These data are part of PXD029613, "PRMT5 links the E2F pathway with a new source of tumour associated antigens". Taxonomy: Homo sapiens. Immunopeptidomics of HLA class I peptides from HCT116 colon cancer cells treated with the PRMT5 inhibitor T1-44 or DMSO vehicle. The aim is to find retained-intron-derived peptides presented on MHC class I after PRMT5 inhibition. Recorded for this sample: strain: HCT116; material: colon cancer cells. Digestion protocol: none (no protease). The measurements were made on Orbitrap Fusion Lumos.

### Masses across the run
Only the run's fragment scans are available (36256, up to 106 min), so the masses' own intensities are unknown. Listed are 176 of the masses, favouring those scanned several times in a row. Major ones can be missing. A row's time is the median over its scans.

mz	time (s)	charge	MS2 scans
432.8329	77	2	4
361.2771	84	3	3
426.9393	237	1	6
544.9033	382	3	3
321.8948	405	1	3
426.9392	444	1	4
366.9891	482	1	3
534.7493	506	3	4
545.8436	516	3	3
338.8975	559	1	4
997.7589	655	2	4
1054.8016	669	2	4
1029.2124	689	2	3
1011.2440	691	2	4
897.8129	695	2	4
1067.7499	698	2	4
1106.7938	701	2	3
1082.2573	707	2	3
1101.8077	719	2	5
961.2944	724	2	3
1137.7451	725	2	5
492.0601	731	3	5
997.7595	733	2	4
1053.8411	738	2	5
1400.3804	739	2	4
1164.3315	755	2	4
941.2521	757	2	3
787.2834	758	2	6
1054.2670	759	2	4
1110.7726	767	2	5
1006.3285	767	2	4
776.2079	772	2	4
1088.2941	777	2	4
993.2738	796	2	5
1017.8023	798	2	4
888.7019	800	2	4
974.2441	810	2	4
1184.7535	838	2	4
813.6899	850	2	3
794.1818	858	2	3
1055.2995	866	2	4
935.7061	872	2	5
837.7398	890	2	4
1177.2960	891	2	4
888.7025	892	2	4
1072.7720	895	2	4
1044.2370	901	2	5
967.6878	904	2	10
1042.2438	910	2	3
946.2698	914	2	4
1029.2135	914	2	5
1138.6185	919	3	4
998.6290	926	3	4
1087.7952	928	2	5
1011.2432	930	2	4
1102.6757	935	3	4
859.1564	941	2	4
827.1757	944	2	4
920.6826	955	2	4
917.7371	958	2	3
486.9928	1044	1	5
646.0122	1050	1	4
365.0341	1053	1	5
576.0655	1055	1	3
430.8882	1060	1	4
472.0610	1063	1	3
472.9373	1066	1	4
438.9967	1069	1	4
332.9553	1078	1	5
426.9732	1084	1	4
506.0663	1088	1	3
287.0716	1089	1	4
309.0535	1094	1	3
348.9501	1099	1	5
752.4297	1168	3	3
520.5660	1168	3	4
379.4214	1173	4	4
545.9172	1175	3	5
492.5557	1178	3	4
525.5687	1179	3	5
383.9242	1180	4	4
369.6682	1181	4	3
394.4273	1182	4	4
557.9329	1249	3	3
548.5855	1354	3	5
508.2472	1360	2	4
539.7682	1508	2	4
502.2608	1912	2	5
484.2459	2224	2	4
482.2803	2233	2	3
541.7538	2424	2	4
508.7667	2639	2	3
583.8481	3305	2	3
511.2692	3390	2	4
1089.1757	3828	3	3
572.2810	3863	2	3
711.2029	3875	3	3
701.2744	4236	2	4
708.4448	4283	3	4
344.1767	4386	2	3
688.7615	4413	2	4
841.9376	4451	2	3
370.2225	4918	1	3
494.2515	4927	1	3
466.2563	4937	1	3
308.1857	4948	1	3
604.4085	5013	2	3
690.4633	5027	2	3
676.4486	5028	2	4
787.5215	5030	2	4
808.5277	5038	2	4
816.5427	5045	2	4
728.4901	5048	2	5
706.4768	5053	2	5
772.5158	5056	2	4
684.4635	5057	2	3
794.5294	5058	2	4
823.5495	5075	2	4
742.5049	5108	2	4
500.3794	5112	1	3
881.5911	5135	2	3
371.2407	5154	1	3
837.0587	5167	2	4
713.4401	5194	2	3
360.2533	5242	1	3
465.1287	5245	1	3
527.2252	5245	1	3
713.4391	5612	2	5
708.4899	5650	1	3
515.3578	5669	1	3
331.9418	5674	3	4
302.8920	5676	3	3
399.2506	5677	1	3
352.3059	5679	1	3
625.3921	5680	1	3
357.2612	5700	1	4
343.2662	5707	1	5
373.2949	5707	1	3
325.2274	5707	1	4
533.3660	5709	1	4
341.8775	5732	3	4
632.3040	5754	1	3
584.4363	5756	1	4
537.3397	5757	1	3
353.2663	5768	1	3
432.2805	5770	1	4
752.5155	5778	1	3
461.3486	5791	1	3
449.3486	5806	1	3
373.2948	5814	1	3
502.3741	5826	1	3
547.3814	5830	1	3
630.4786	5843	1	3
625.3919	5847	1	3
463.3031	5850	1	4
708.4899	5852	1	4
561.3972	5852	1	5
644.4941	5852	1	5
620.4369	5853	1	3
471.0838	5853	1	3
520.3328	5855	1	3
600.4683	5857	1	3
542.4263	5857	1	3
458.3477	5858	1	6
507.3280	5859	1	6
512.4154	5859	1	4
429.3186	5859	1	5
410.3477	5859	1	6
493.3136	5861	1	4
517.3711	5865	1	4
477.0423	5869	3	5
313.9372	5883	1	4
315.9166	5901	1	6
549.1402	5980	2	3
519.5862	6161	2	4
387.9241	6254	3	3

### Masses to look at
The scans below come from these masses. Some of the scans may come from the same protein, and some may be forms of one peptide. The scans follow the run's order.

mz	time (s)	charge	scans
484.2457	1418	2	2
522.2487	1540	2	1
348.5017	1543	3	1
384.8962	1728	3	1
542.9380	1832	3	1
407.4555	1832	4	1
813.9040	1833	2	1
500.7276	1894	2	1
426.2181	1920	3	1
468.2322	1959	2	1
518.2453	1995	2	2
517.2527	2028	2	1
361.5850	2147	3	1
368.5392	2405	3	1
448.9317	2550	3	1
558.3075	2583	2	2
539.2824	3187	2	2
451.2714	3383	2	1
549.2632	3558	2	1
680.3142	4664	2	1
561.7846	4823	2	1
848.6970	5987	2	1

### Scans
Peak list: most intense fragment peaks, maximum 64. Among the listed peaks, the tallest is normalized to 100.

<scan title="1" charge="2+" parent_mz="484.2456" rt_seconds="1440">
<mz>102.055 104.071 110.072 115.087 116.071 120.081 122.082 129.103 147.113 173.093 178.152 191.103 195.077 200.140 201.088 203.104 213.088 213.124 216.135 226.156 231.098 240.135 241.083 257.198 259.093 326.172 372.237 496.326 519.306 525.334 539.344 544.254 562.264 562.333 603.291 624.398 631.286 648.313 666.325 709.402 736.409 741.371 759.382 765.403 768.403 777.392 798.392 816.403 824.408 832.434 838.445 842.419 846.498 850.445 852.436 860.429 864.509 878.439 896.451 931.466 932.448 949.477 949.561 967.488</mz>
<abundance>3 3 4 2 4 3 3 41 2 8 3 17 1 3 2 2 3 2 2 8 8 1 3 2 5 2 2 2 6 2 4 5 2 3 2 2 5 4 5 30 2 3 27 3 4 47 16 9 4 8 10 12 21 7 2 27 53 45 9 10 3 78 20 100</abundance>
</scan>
Possible sequences:
* EEFRSKTA, 99%
Protein: Intermembrane lipid transfer protein VPS13A (VPS13A, Q96RL7)
Explained peaks:
- 191.103: y2+
- 562.333: y5+
- 709.402: y6+
- 838.445: y7+
- 259.093: b2+
- 562.264: b4+
- 777.392: b6+
- 878.439: b7+
- 173.093: y2-H2O+
- 241.083: b2-H2O+
- 544.254: b4-H2O+
- 631.286: b5-H2O+
- 759.382: b6-H2O+
- 860.429: b7-H2O+
- 102.055: a1+
- 231.098: a2+
- 850.445: a7+
- 967.488: p+
- 372.237: int RSK
- 519.306: int FRSK
- 120.081: immonium F

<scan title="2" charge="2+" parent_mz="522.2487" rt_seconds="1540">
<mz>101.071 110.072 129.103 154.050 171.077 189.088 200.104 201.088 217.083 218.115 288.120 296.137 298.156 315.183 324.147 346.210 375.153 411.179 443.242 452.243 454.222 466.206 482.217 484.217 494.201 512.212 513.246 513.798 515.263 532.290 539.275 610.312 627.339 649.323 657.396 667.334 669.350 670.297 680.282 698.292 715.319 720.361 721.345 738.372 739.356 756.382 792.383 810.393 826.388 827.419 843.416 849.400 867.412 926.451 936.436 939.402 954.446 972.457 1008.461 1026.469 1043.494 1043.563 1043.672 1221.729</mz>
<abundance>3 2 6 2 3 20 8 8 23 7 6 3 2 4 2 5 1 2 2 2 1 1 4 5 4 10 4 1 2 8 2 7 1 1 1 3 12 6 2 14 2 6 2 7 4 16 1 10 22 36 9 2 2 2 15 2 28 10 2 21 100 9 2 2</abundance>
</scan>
Possible sequences:
* SEASHWKQA, 99%
Protein: Protein arginine N-methyltransferase 9 (PRMT9, Q6P2P2)
Explained peaks:
- 218.115: y2+
- 346.210: y3+
- 532.290: y4+
- 669.350: y5+
- 756.382: y6+
- 827.419: y7+
- 217.083: b2+
- 288.120: b3+
- 375.153: b4+
- 512.212: b5+
- 698.292: b6+
- 826.388: b7+
- 954.446: b8+
- 200.104: y2-H2O+
- 201.088: y2-NH3+
- 515.263: y4-NH3+
- 738.372: y6-H2O+
- 739.356: y6-NH3+
- 810.393: y7-NH3+
- 494.201: b5-H2O+
- 680.282: b6-H2O+
- 936.436: b8-H2O+
- 189.088: a2+
- 484.217: a5+
- 670.297: a6+
- 926.451: a8+
- 513.246: p-H2O++
- 1043.494: p+
- 296.137: int ASH
- 315.183: int WK
- 324.147: int HW
- 411.179: int SHW
- 443.242: int WKQ
- 452.243: int HWK
- 482.217: int ASHW
- 539.275: int SHWK
- 101.071: immonium Q
- 110.072: immonium H

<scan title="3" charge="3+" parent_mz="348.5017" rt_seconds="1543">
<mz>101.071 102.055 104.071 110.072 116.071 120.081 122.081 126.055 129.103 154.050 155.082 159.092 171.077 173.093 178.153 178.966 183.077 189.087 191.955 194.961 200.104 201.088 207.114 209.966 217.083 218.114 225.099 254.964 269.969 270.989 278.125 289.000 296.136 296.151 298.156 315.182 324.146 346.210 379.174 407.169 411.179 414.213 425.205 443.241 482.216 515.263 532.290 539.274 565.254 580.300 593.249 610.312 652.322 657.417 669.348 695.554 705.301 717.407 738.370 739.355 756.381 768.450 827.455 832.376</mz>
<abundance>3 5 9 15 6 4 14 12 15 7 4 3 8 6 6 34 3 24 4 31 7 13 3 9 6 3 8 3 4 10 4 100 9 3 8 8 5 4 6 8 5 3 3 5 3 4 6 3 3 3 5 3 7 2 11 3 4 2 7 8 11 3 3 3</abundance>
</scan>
The same neutral mass as scan 2, in a different charge state and at about the same time. Shared peaks include that scan's b2+, y2+, y3+, y4+, y5+ and y6+.
Possible sequences:
* SEASHWKQA, 99%
Protein: Protein arginine N-methyltransferase 9 (PRMT9, Q6P2P2)
Explained peaks:
- 218.114: y2+
- 346.210: y3+
- 532.290: y4+
- 669.348: y5+
- 756.381: y6+
- 414.213: y7++
- 217.083: b2+
- 200.104: y2-H2O+
- 201.088: y2-NH3+
- 515.263: y4-NH3+
- 652.322: y5-NH3+
- 738.370: y6-H2O+
- 739.355: y6-NH3+
- 189.087: a2+
- 278.125: int ASH-H2O
- 296.136: int ASH
- 411.179: int SHW
- 443.241: int WKQ
- 482.216: int ASHW
- 539.274: int SHWK
- 580.300: int HWKQ
- 101.071: immonium Q
- 102.055: immonium E
- 110.072: immonium H
- 159.092: immonium W

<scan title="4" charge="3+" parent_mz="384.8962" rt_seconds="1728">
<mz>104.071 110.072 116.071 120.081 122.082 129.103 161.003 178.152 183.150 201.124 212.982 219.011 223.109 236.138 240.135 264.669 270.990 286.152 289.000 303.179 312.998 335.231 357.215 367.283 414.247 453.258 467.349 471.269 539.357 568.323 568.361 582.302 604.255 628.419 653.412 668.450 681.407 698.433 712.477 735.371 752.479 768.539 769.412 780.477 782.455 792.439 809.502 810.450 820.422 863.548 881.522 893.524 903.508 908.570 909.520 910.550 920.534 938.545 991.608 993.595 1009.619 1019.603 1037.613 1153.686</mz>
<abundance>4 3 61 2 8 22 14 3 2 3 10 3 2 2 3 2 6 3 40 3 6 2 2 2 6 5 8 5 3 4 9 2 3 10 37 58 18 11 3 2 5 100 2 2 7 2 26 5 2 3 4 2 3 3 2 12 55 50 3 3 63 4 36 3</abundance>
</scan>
Possible sequences:
* REKGPIKEVP, 99%
Protein: Chondrosarcoma-associated gene 2/3 protein (CSAG2, Q9Y5P2)
Explained peaks:
- 116.071: y1+
- 286.152: b2+
- 414.247: b3+
- 471.269: b4+
- 236.138: b4++
- 568.323: b5+
- 681.407: b6+
- 809.502: b7+
- 938.545: b8+
- 1037.613: b9+
- 453.258: b4-H2O+
- 920.534: b8-H2O+
- 1019.603: b9-H2O+
- 653.412: a6+
- 910.550: a8+
- 1009.619: a9+
- 357.215: int KEV

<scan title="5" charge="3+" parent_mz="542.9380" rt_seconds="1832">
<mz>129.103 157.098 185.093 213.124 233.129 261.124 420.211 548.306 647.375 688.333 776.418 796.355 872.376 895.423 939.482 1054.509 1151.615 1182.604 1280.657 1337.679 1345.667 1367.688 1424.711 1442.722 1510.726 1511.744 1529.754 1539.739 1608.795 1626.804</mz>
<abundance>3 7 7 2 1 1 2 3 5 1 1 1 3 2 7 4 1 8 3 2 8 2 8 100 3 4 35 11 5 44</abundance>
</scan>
Possible sequences:
* PSPYKDYEVKKEGS, 99%
Protein: Retinoic acid-induced protein 3 (GPRC5A, Q8NFJ5)
Explained peaks:
- 420.211: y4+
- 548.306: y5+
- 647.375: y6+
- 776.418: y7+
- 939.482: y8+
- 1054.509: y9+
- 1182.604: y10+
- 1345.667: y11+
- 1442.722: y12+
- 1529.754: y13+
- 185.093: b2+
- 688.333: b6+
- 1424.711: y12-H2O+
- 1511.744: y13-H2O+
- 157.098: a2+
- 1626.804: p+
- 233.129: int PY-CO
- 261.124: int PY
- 796.355: int PYKDYE

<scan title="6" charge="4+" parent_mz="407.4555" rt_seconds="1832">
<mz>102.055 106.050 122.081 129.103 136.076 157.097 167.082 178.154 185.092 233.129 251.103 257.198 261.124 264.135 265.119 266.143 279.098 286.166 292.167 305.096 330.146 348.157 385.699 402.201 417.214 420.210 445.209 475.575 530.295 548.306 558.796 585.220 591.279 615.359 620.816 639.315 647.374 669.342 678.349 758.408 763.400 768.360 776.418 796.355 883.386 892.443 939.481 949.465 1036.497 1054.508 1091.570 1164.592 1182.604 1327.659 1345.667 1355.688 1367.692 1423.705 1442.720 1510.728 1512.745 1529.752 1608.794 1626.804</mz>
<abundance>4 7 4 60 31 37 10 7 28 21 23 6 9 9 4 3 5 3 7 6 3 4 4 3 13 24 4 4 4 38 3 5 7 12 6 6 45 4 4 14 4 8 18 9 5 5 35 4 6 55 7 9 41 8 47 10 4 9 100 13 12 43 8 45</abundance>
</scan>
The same neutral mass as scan 5, in a different charge state and at about the same time. Recurring here: that scan's y6+, y7+, y8+, y9+, y10+, y11+, y12+ and y13+.
Possible sequences:
* PSPYKDYEVKKEGS, 99%
Protein: Retinoic acid-induced protein 3 (GPRC5A, Q8NFJ5)
Explained peaks:
- 106.050: y1+
- 420.210: y4+
- 548.306: y5+
- 647.374: y6+
- 776.418: y7+
- 939.481: y8+
- 1054.508: y9+
- 1182.604: y10+
- 1345.667: y11+
- 1442.720: y12+
- 1529.752: y13+
- 185.092: b2+
- 445.209: b4+
- 402.201: y4-H2O+
- 530.295: y5-H2O+
- 266.143: y5-NH3++
- 758.408: y7-H2O+
- 1036.497: y9-H2O+
- 1164.592: y10-H2O+
- 1327.659: y11-H2O+
- 167.082: b2-H2O+
- 264.135: b3-H2O+
- 157.097: a2+
- 417.214: a4+
- 1626.804: p+
- 233.129: int PY-CO
- 251.103: int DY-CO
- 257.198: int KK
- 261.124: int PY
- 279.098: int DY
- 292.167: int YK
- 330.146: int SPY-H2O
- 348.157: int SPY
- 796.355: int PYKDYE
- 102.055: immonium E
- 136.076: immonium Y

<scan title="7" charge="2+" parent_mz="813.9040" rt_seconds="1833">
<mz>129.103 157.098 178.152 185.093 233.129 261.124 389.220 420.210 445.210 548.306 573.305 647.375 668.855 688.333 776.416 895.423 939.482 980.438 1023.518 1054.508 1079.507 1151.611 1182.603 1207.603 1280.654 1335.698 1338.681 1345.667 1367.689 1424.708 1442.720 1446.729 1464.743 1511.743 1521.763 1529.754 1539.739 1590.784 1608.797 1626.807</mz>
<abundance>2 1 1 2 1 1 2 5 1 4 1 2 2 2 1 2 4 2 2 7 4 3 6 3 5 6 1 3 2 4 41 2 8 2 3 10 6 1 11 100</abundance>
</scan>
Same neutral mass as scan 6, at another charge and at about the same time. The peaks in common include that scan's y6+, y7+, y8+, y9+, y10+, y11+, y12+ and y13+.
Possible sequences:
* PSPYKDYEVKKEGS, 99%
Protein: Retinoic acid-induced protein 3 (GPRC5A, Q8NFJ5)
Explained peaks:
- 420.210: y4+
- 548.306: y5+
- 647.375: y6+
- 776.416: y7+
- 939.482: y8+
- 1054.508: y9+
- 1182.603: y10+
- 1345.667: y11+
- 1442.720: y12+
- 1529.754: y13+
- 185.093: b2+
- 445.210: b4+
- 573.305: b5+
- 688.333: b6+
- 980.438: b8+
- 1079.507: b9+
- 1207.603: b10+
- 1335.698: b11+
- 1464.743: b12+
- 1521.763: b13+
- 1424.708: y12-H2O+
- 1511.743: y13-H2O+
- 1446.729: b12-H2O+
- 157.098: a2+
- 1626.807: p+
- 233.129: int PY-CO
- 261.124: int PY
- 389.220: int PYK

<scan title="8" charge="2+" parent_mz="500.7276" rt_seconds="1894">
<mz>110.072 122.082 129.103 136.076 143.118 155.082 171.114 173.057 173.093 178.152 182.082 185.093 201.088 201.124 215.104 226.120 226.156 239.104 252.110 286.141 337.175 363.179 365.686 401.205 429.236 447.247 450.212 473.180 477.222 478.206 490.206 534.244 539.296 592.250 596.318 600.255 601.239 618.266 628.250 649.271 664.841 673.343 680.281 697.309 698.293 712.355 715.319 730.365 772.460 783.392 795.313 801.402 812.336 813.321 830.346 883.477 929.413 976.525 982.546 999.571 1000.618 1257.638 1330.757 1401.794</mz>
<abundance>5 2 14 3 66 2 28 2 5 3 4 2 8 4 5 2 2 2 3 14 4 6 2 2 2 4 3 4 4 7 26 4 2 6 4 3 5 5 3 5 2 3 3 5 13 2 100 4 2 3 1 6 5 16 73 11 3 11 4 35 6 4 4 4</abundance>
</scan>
Possible sequences:
* AVDPQHNGY, 99%
Protein: Serine/threonine-protein kinase SIK2 (SIK2, Q9H0K1)
Explained peaks:
- 182.082: y1+
- 239.104: y2+
- 490.206: y4+
- 618.266: y5+
- 715.319: y6+
- 830.346: y7+
- 929.413: y8+
- 171.114: b2+
- 286.141: b3+
- 473.180: y4-NH3+
- 601.239: y5-NH3+
- 698.293: y6-NH3+
- 812.336: y7-H2O+
- 813.321: y7-NH3+
- 143.118: a2+
- 215.104: int VD
- 226.120: int PQ
- 252.110: int HN
- 363.179: int PQH
- 477.222: int PQHN
- 478.206: int DPQH
- 534.244: int PQHNG
- 110.072: immonium H
- 136.076: immonium Y

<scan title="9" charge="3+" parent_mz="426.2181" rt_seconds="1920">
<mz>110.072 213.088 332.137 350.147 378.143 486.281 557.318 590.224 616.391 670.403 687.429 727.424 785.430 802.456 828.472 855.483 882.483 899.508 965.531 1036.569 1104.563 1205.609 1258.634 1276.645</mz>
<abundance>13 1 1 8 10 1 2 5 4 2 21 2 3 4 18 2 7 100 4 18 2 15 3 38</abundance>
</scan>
Possible sequences:
* [-17.0265]-QEHPDLARRTA, 90%
Protein: Probable ATP-dependent RNA helicase DDX5 (DDX5, P17844)
Explained peaks:
- 687.429: y6+
- 802.456: y7+
- 899.508: y8+
- 1036.569: y9+
- 378.143: b3+
- 590.224: b5+
- 486.281: y4-NH3+
- 557.318: y5-NH3+
- 670.403: y6-NH3+
- 785.430: y7-NH3+
- 882.483: y8-NH3+
- 213.088: a2+
- 350.147: a3+
- 1276.645: p+
- 110.072: immonium H

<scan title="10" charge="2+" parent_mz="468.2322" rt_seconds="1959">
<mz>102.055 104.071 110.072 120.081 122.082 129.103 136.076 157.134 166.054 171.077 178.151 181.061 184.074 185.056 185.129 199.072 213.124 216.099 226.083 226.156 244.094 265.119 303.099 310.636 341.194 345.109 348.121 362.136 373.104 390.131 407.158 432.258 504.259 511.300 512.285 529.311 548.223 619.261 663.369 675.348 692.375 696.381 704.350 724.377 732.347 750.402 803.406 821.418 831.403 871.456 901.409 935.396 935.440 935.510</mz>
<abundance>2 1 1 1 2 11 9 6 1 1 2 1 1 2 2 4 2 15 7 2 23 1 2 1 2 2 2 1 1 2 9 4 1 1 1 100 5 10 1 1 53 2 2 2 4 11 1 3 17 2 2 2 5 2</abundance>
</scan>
Possible sequences:
* NEYPSRVA, 99%
Protein: Synaptobrevin homolog YKT6 (YKT6, O15498)
Explained peaks:
- 432.258: y4+
- 529.311: y5+
- 692.375: y6+
- 821.418: y7+
- 244.094: b2+
- 407.158: b3+
- 511.300: y5-H2O+
- 512.285: y5-NH3+
- 675.348: y6-NH3+
- 803.406: y7-H2O+
- 226.083: b2-H2O+
- 390.131: b3-NH3+
- 216.099: a2+
- 341.194: int PSR
- 504.259: int YPSR
- 102.055: immonium E
- 136.076: immonium Y

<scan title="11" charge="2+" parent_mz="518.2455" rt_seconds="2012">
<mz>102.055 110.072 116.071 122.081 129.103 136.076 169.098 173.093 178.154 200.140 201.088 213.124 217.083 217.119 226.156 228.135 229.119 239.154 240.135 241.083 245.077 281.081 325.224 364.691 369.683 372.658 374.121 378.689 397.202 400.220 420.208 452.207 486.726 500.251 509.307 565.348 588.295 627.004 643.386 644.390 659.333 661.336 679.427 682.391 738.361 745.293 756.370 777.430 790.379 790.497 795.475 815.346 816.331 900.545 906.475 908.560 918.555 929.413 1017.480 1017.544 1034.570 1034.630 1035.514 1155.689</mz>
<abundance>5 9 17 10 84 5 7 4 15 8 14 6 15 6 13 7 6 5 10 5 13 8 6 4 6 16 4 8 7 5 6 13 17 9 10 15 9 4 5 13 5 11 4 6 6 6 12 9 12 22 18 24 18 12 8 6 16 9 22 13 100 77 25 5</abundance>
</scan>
Possible sequences: no confident match

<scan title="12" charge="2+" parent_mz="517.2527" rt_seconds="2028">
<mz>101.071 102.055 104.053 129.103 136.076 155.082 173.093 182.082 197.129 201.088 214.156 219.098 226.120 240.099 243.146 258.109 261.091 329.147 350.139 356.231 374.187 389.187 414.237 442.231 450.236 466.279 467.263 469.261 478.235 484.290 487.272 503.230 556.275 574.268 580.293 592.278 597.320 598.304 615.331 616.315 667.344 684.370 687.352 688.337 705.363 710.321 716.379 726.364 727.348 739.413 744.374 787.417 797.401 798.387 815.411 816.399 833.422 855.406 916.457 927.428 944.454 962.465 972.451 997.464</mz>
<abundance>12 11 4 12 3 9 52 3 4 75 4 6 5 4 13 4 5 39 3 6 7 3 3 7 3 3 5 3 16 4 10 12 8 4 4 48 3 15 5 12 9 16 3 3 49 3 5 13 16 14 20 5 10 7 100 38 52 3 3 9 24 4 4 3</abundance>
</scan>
Possible sequences:
* AEQINKMEA, 99%
Protein: Pinin (PNN, Q9H307)
Explained peaks:
- 219.098: y2+
- 350.139: y3+
- 478.235: y4+
- 592.278: y5+
- 705.363: y6+
- 833.422: y7+
- 962.465: y8+
- 201.088: b2+
- 329.147: b3+
- 442.231: b4+
- 556.275: b5+
- 684.370: b6+
- 815.411: b7+
- 944.454: b8+
- 574.268: y5-H2O+
- 687.352: y6-H2O+
- 688.337: y6-NH3+
- 816.399: y7-NH3+
- 667.344: b6-NH3+
- 797.401: b7-H2O+
- 798.387: b7-NH3+
- 927.428: b8-NH3+
- 173.093: a2+
- 414.237: a4+
- 787.417: a7+
- 916.457: a8+
- 240.099: int EQ-H2O
- 243.146: int NK
- 258.109: int EQ
- 261.091: int ME
- 356.231: int INK
- 374.187: int NKM
- 389.187: int KME
- 484.290: int QINK
- 487.272: int INKM
- 503.230: int NKME
- 101.071: immonium Q
- 102.055: immonium E
- 104.053: immonium M

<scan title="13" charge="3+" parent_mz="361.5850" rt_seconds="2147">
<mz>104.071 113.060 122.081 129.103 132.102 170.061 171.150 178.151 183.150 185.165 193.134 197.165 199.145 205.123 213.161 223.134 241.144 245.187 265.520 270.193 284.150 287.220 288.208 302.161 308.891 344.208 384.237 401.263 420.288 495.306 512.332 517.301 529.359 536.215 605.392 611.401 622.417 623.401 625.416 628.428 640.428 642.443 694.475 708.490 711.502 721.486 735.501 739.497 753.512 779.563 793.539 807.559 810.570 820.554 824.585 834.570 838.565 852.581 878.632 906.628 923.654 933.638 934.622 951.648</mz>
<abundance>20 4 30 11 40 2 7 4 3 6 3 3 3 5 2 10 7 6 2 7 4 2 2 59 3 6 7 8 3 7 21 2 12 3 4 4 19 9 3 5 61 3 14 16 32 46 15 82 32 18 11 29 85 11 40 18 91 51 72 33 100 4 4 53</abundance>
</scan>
Possible sequences:
* RLNKKVVLL, 99%
Protein: U5 small nuclear ribonucleoprotein 200 kDa helicase (SNRNP200, O75643)
Explained peaks:
- 132.102: y1+
- 245.187: y2+
- 270.193: b2+
- 384.237: b3+
- 512.332: b4+
- 640.428: b5+
- 739.497: b6+
- 838.565: b7+
- 951.648: b8+
- 495.306: b4-NH3+
- 622.417: b5-H2O+
- 623.401: b5-NH3+
- 721.486: b6-H2O+
- 820.554: b7-H2O+
- 933.638: b8-H2O+
- 934.622: b8-NH3+
- 711.502: a6+
- 810.570: a7+
- 923.654: a8+

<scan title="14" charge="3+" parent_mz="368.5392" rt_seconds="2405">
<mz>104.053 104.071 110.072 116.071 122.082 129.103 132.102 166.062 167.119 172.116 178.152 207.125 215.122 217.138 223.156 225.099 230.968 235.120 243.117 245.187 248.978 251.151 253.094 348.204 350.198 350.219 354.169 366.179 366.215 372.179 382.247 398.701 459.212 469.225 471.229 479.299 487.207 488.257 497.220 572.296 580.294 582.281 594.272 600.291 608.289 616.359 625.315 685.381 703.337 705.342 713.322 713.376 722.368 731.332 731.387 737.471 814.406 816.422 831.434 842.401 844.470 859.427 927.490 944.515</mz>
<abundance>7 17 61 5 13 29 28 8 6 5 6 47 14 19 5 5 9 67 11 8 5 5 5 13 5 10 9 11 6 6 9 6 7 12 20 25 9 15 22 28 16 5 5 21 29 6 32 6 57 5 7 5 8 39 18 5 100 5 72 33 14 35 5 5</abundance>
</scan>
Possible sequences:
* KMLDHPHII, 99%
Protein: Serine/threonine-protein kinase SIK2 (SIK2, Q9H0K1)
Explained peaks:
- 132.102: y1+
- 245.187: y2+
- 382.247: y3+
- 479.299: y4+
- 616.359: y5+
- 731.387: y6+
- 844.470: y7+
- 488.257: b4+
- 625.315: b5+
- 722.368: b6+
- 859.427: b7+
- 713.376: y6-H2O+
- 243.117: b2-NH3+
- 471.229: b4-NH3+
- 608.289: b5-NH3+
- 705.342: b6-NH3+
- 842.401: b7-NH3+
- 831.434: a7+
- 348.204: int PHI
- 366.179: int LDH
- 372.179: int HPH
- 487.207: int DHPH
- 497.220: int MLDH
- 104.053: immonium M
- 110.072: immonium H

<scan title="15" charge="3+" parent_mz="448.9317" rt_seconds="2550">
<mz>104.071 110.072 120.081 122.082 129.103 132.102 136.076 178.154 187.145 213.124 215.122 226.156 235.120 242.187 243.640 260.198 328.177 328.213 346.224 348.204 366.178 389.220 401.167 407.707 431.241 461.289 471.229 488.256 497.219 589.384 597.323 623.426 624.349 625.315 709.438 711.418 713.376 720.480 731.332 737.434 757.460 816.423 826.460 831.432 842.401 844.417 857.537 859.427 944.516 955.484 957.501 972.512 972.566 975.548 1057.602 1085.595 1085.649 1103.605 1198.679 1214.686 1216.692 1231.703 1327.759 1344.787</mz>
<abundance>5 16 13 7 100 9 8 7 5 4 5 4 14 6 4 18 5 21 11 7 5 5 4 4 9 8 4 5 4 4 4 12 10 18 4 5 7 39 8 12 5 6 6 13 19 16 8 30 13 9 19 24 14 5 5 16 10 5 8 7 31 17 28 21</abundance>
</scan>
Compared with scan 14, this peptide measures about 241.18 Da heavier. The peaks in common include scan 14's b4+, b5+, b7+ and y1+. Moved by the same mass: that scan's y3+ to 623.426 (y5+ here), y4+ to 720.480 (y6+ here), y5+ to 857.537 (y7+ here), y6+ to 972.566 (y8+ here), y7+ to 1085.649 (y9+ here).
Possible sequences:
* KMLDHPHIIKL, 99%
Protein: Serine/threonine-protein kinase SIK2 (SIK2, Q9H0K1)
Explained peaks:
- 132.102: y1+
- 260.198: y2+
- 187.145: y3++
- 623.426: y5+
- 720.480: y6+
- 857.537: y7+
- 972.566: y8+
- 1085.649: y9+
- 1216.692: y10+
- 488.256: b4+
- 625.315: b5+
- 859.427: b7+
- 972.512: b8+
- 1085.595: b9+
- 242.187: y2-H2O+
- 1198.679: y10-H2O+
- 471.229: b4-NH3+
- 842.401: b7-NH3+
- 955.484: b8-NH3+
- 597.323: a5+
- 831.432: a7+
- 944.516: a8+
- 1057.602: a9+
- 1344.787: p+
- 348.204: int PHI
- 366.178: int LDH
- 461.289: int PHII
- 497.219: int MLDH
- 589.384: int PHIIK
- 110.072: immonium H

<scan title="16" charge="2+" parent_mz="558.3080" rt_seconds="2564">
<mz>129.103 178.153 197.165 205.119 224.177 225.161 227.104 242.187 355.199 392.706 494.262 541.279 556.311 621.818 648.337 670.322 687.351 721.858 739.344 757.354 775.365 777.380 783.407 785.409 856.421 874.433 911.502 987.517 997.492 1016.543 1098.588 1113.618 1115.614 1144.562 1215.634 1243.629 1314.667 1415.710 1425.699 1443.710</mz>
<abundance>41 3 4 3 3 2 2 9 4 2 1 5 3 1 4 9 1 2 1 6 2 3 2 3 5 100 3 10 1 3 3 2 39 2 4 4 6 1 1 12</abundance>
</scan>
Possible sequences:
* KLPEKWESV, 99%
Protein: Ribosomal L1 domain-containing protein 1 (RSL1D1, O76021)
Explained peaks:
- 205.119: y2+
- 648.337: y5+
- 777.380: y6+
- 874.433: y7+
- 987.517: y8+
- 494.262: y8++
- 242.187: b2+
- 911.502: b7+
- 856.421: y7-H2O+
- 224.177: b2-H2O+
- 225.161: b2-NH3+
- 1115.614: p+
- 227.104: int PE
- 355.199: int PEK
- 541.279: int PEKW
- 670.322: int PEKWE
- 757.354: int PEKWES

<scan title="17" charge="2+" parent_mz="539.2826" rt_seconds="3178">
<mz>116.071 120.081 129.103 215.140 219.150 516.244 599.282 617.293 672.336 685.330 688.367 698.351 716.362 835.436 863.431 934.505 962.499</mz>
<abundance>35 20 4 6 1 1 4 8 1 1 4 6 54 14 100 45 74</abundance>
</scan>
Possible sequences:
* RETETVFVP, 99%
Protein: Protein transport protein Sec24C (SEC24C, P53992)
Explained peaks:
- 116.071: y1+
- 215.140: y2+
- 516.244: b4+
- 617.293: b5+
- 716.362: b6+
- 863.431: b7+
- 962.499: b8+
- 599.282: b5-H2O+
- 698.351: b6-H2O+
- 688.367: a6+
- 835.436: a7+
- 934.505: a8+
- 120.081: immonium F

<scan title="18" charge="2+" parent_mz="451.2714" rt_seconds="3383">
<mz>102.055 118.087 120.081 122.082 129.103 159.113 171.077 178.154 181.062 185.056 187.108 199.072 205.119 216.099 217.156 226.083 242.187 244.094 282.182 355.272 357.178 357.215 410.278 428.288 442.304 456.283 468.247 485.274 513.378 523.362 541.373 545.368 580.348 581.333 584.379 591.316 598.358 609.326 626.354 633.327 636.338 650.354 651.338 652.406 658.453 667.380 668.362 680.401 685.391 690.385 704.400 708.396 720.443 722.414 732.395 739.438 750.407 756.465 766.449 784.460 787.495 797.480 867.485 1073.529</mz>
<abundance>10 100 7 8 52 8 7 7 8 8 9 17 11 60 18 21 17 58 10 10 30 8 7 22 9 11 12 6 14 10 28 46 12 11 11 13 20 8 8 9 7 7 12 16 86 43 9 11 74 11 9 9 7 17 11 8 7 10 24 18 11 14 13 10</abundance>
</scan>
Possible sequences:
* NELKLSVV, 99%
Protein: Kinetochore protein Nuf2 (NUF2, Q9BZD4)
Explained peaks:
- 118.087: y1+
- 217.156: y2+
- 545.368: y5+
- 658.453: y6+
- 787.495: y7+
- 244.094: b2+
- 357.178: b3+
- 485.274: b4+
- 598.358: b5+
- 685.391: b6+
- 784.460: b7+
- 226.083: b2-H2O+
- 468.247: b4-NH3+
- 580.348: b5-H2O+
- 581.333: b5-NH3+
- 667.380: b6-H2O+
- 668.362: b6-NH3+
- 766.449: b7-H2O+
- 216.099: a2+
- 756.465: a7+
- 159.113: int SV-CO
- 187.108: int SV
- 242.187: int LK
- 355.272: int LKL
- 428.288: int KLSV
- 442.304: int LKLS
- 102.055: immonium E

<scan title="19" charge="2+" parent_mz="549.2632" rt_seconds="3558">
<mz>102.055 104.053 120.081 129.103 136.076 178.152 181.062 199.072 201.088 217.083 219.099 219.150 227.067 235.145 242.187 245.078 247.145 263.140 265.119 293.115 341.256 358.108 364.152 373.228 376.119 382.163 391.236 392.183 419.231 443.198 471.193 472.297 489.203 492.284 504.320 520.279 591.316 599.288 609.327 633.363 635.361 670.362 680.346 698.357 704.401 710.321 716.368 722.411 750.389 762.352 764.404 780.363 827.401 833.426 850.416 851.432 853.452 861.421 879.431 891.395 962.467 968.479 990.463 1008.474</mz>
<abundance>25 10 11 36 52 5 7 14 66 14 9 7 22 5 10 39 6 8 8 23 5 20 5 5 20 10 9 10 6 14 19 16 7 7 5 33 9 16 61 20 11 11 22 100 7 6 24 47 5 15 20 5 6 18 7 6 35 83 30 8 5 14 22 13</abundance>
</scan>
Possible sequences:
* EDMLKVYEA, 99%
Protein: Desmoplakin (DSP, P15924)
Explained peaks:
- 219.099: y2+
- 382.163: y3+
- 609.327: y5+
- 722.411: y6+
- 853.452: y7+
- 968.479: y8+
- 245.078: b2+
- 376.119: b3+
- 489.203: b4+
- 716.368: b6+
- 879.431: b7+
- 1008.474: b8+
- 201.088: y2-H2O+
- 364.152: y3-H2O+
- 591.316: y5-H2O+
- 704.401: y6-H2O+
- 227.067: b2-H2O+
- 358.108: b3-H2O+
- 471.193: b4-H2O+
- 599.288: b5-H2O+
- 698.357: b6-H2O+
- 861.421: b7-H2O+
- 990.463: b8-H2O+
- 102.055: a1+
- 217.083: a2+
- 851.432: a7+
- 235.145: int VY-CO
- 242.187: int LK
- 263.140: int VY
- 265.119: int YE-CO
- 293.115: int YE
- 341.256: int LKV
- 373.228: int MLK
- 391.236: int KVY
- 392.183: int VYE
- 472.297: int MLKV
- 504.320: int LKVY
- 520.279: int KVYE
- 104.053: immonium M
- 136.076: immonium Y

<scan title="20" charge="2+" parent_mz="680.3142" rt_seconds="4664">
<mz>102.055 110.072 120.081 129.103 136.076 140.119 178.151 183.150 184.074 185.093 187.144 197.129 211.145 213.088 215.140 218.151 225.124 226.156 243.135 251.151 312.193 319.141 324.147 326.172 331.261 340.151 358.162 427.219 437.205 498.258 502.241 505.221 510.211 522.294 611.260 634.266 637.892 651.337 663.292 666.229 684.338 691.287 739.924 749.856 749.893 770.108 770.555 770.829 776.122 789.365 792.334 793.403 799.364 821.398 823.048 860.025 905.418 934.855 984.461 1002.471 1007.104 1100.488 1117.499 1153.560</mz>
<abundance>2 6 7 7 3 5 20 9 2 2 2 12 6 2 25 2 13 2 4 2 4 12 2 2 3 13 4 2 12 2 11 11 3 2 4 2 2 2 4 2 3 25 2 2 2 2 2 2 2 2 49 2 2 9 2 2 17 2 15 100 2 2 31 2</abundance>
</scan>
Possible sequences:
* ELDPLTGEWHY, 99%
Protein: Oxysterol-binding protein-related protein 8 (OSBPL8, Q9BZF1)
Explained peaks:
- 319.141: y2+
- 505.221: y3+
- 634.266: y4+
- 691.287: y5+
- 792.334: y6+
- 905.418: y7+
- 1002.471: y8+
- 1117.499: y9+
- 243.135: b2+
- 358.162: b3+
- 984.461: y8-H2O+
- 225.124: b2-H2O+
- 340.151: b3-H2O+
- 437.205: b4-H2O+
- 651.337: b6-H2O+
- 102.055: a1+
- 215.140: a2+
- 183.150: int PL-CO
- 185.093: int DP-CO
- 211.145: int PL
- 213.088: int DP
- 312.193: int PLT
- 324.147: int WH
- 326.172: int LDP
- 427.219: int DPLT
- 498.258: int PLTGE
- 510.211: int GEWH
- 684.338: int PLTGEW
- 110.072: immonium H
- 136.076: immonium Y

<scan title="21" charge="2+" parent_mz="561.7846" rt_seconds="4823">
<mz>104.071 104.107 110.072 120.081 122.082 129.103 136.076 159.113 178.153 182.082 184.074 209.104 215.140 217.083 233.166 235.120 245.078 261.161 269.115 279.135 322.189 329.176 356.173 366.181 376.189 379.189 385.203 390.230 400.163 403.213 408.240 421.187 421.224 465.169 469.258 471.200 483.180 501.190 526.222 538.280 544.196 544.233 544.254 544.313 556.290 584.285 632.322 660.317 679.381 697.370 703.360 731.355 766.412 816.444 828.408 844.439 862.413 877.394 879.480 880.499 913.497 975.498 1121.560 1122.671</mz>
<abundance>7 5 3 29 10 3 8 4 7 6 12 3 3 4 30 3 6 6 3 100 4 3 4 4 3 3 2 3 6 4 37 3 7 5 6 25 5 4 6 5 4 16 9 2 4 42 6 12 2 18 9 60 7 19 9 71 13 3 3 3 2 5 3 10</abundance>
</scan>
Possible sequences:
* FLDFHALPY, 99%
Protein: Prostaglandin E synthase 2 (PTGES2, Q9H7Z7)
Explained peaks:
- 182.082: y1+
- 279.135: y2+
- 862.413: y7+
- 975.498: y8+
- 261.161: b2+
- 376.189: b3+
- 660.317: b5+
- 731.355: b6+
- 366.181: b6++
- 844.439: b7+
- 233.166: a2+
- 632.322: a5+
- 703.360: a6+
- 816.444: a7+
- 209.104: int HA
- 322.189: int HAL
- 356.173: int FHA
- 400.163: int DFH
- 469.258: int FHAL
- 471.200: int DFHA
- 110.072: immonium H
- 120.081: immonium F
- 136.076: immonium Y

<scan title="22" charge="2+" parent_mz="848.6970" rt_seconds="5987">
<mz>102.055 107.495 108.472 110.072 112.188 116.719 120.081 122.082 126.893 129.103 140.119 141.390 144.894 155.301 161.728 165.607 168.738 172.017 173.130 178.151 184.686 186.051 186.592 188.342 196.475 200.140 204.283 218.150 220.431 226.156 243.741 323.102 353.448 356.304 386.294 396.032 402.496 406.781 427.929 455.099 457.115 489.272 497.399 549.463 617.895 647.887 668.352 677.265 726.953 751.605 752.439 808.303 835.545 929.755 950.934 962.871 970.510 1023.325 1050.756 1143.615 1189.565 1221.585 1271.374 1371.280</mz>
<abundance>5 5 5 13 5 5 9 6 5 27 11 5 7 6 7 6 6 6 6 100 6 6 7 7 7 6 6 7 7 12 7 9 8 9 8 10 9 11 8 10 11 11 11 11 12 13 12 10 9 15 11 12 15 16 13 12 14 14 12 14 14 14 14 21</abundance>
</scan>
Possible sequences: unidentified

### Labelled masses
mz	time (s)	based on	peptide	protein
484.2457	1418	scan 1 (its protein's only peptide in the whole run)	EEFRSKTA	VPS13A (rests on one peptide)
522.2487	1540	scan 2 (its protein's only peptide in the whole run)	SEASHWKQA	PRMT9 (rests on one peptide)
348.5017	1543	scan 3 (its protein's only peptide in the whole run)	SEASHWKQA	PRMT9 (rests on one peptide)
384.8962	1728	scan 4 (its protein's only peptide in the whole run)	REKGPIKEVP	CSAG2 (rests on one peptide)
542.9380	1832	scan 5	PSPYKDYEVKKEGS	GPRC5A
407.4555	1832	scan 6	PSPYKDYEVKKEGS	GPRC5A
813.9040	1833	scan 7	PSPYKDYEVKKEGS	GPRC5A
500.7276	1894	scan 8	AVDPQHNGY	SIK2
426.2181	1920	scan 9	[-17.0265]-QEHPDLARRTA	DDX5
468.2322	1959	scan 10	NEYPSRVA	YKT6
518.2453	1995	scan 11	no label	-
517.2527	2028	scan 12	AEQINKMEA	PNN
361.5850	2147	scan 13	RLNKKVVLL	SNRNP200
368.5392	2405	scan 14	KMLDHPHII	SIK2
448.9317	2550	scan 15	KMLDHPHIIKL	SIK2
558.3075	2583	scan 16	KLPEKWESV	RSL1D1
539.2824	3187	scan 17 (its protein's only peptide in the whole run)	RETETVFVP	SEC24C (rests on one peptide)
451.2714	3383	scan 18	NELKLSVV	NUF2
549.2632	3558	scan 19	EDMLKVYEA	DSP
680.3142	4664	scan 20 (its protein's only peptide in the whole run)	ELDPLTGEWHY	OSBPL8 (rests on one peptide)
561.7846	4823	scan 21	FLDFHALPY	PTGES2
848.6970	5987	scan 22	no label	-

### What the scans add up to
- Scans 8, 14 and 15: 3 peptides of Serine/threonine-protein kinase SIK2 (SIK2, Q9H0K1). These scans cover residues 72-82 and 914-922 of its 926 residues.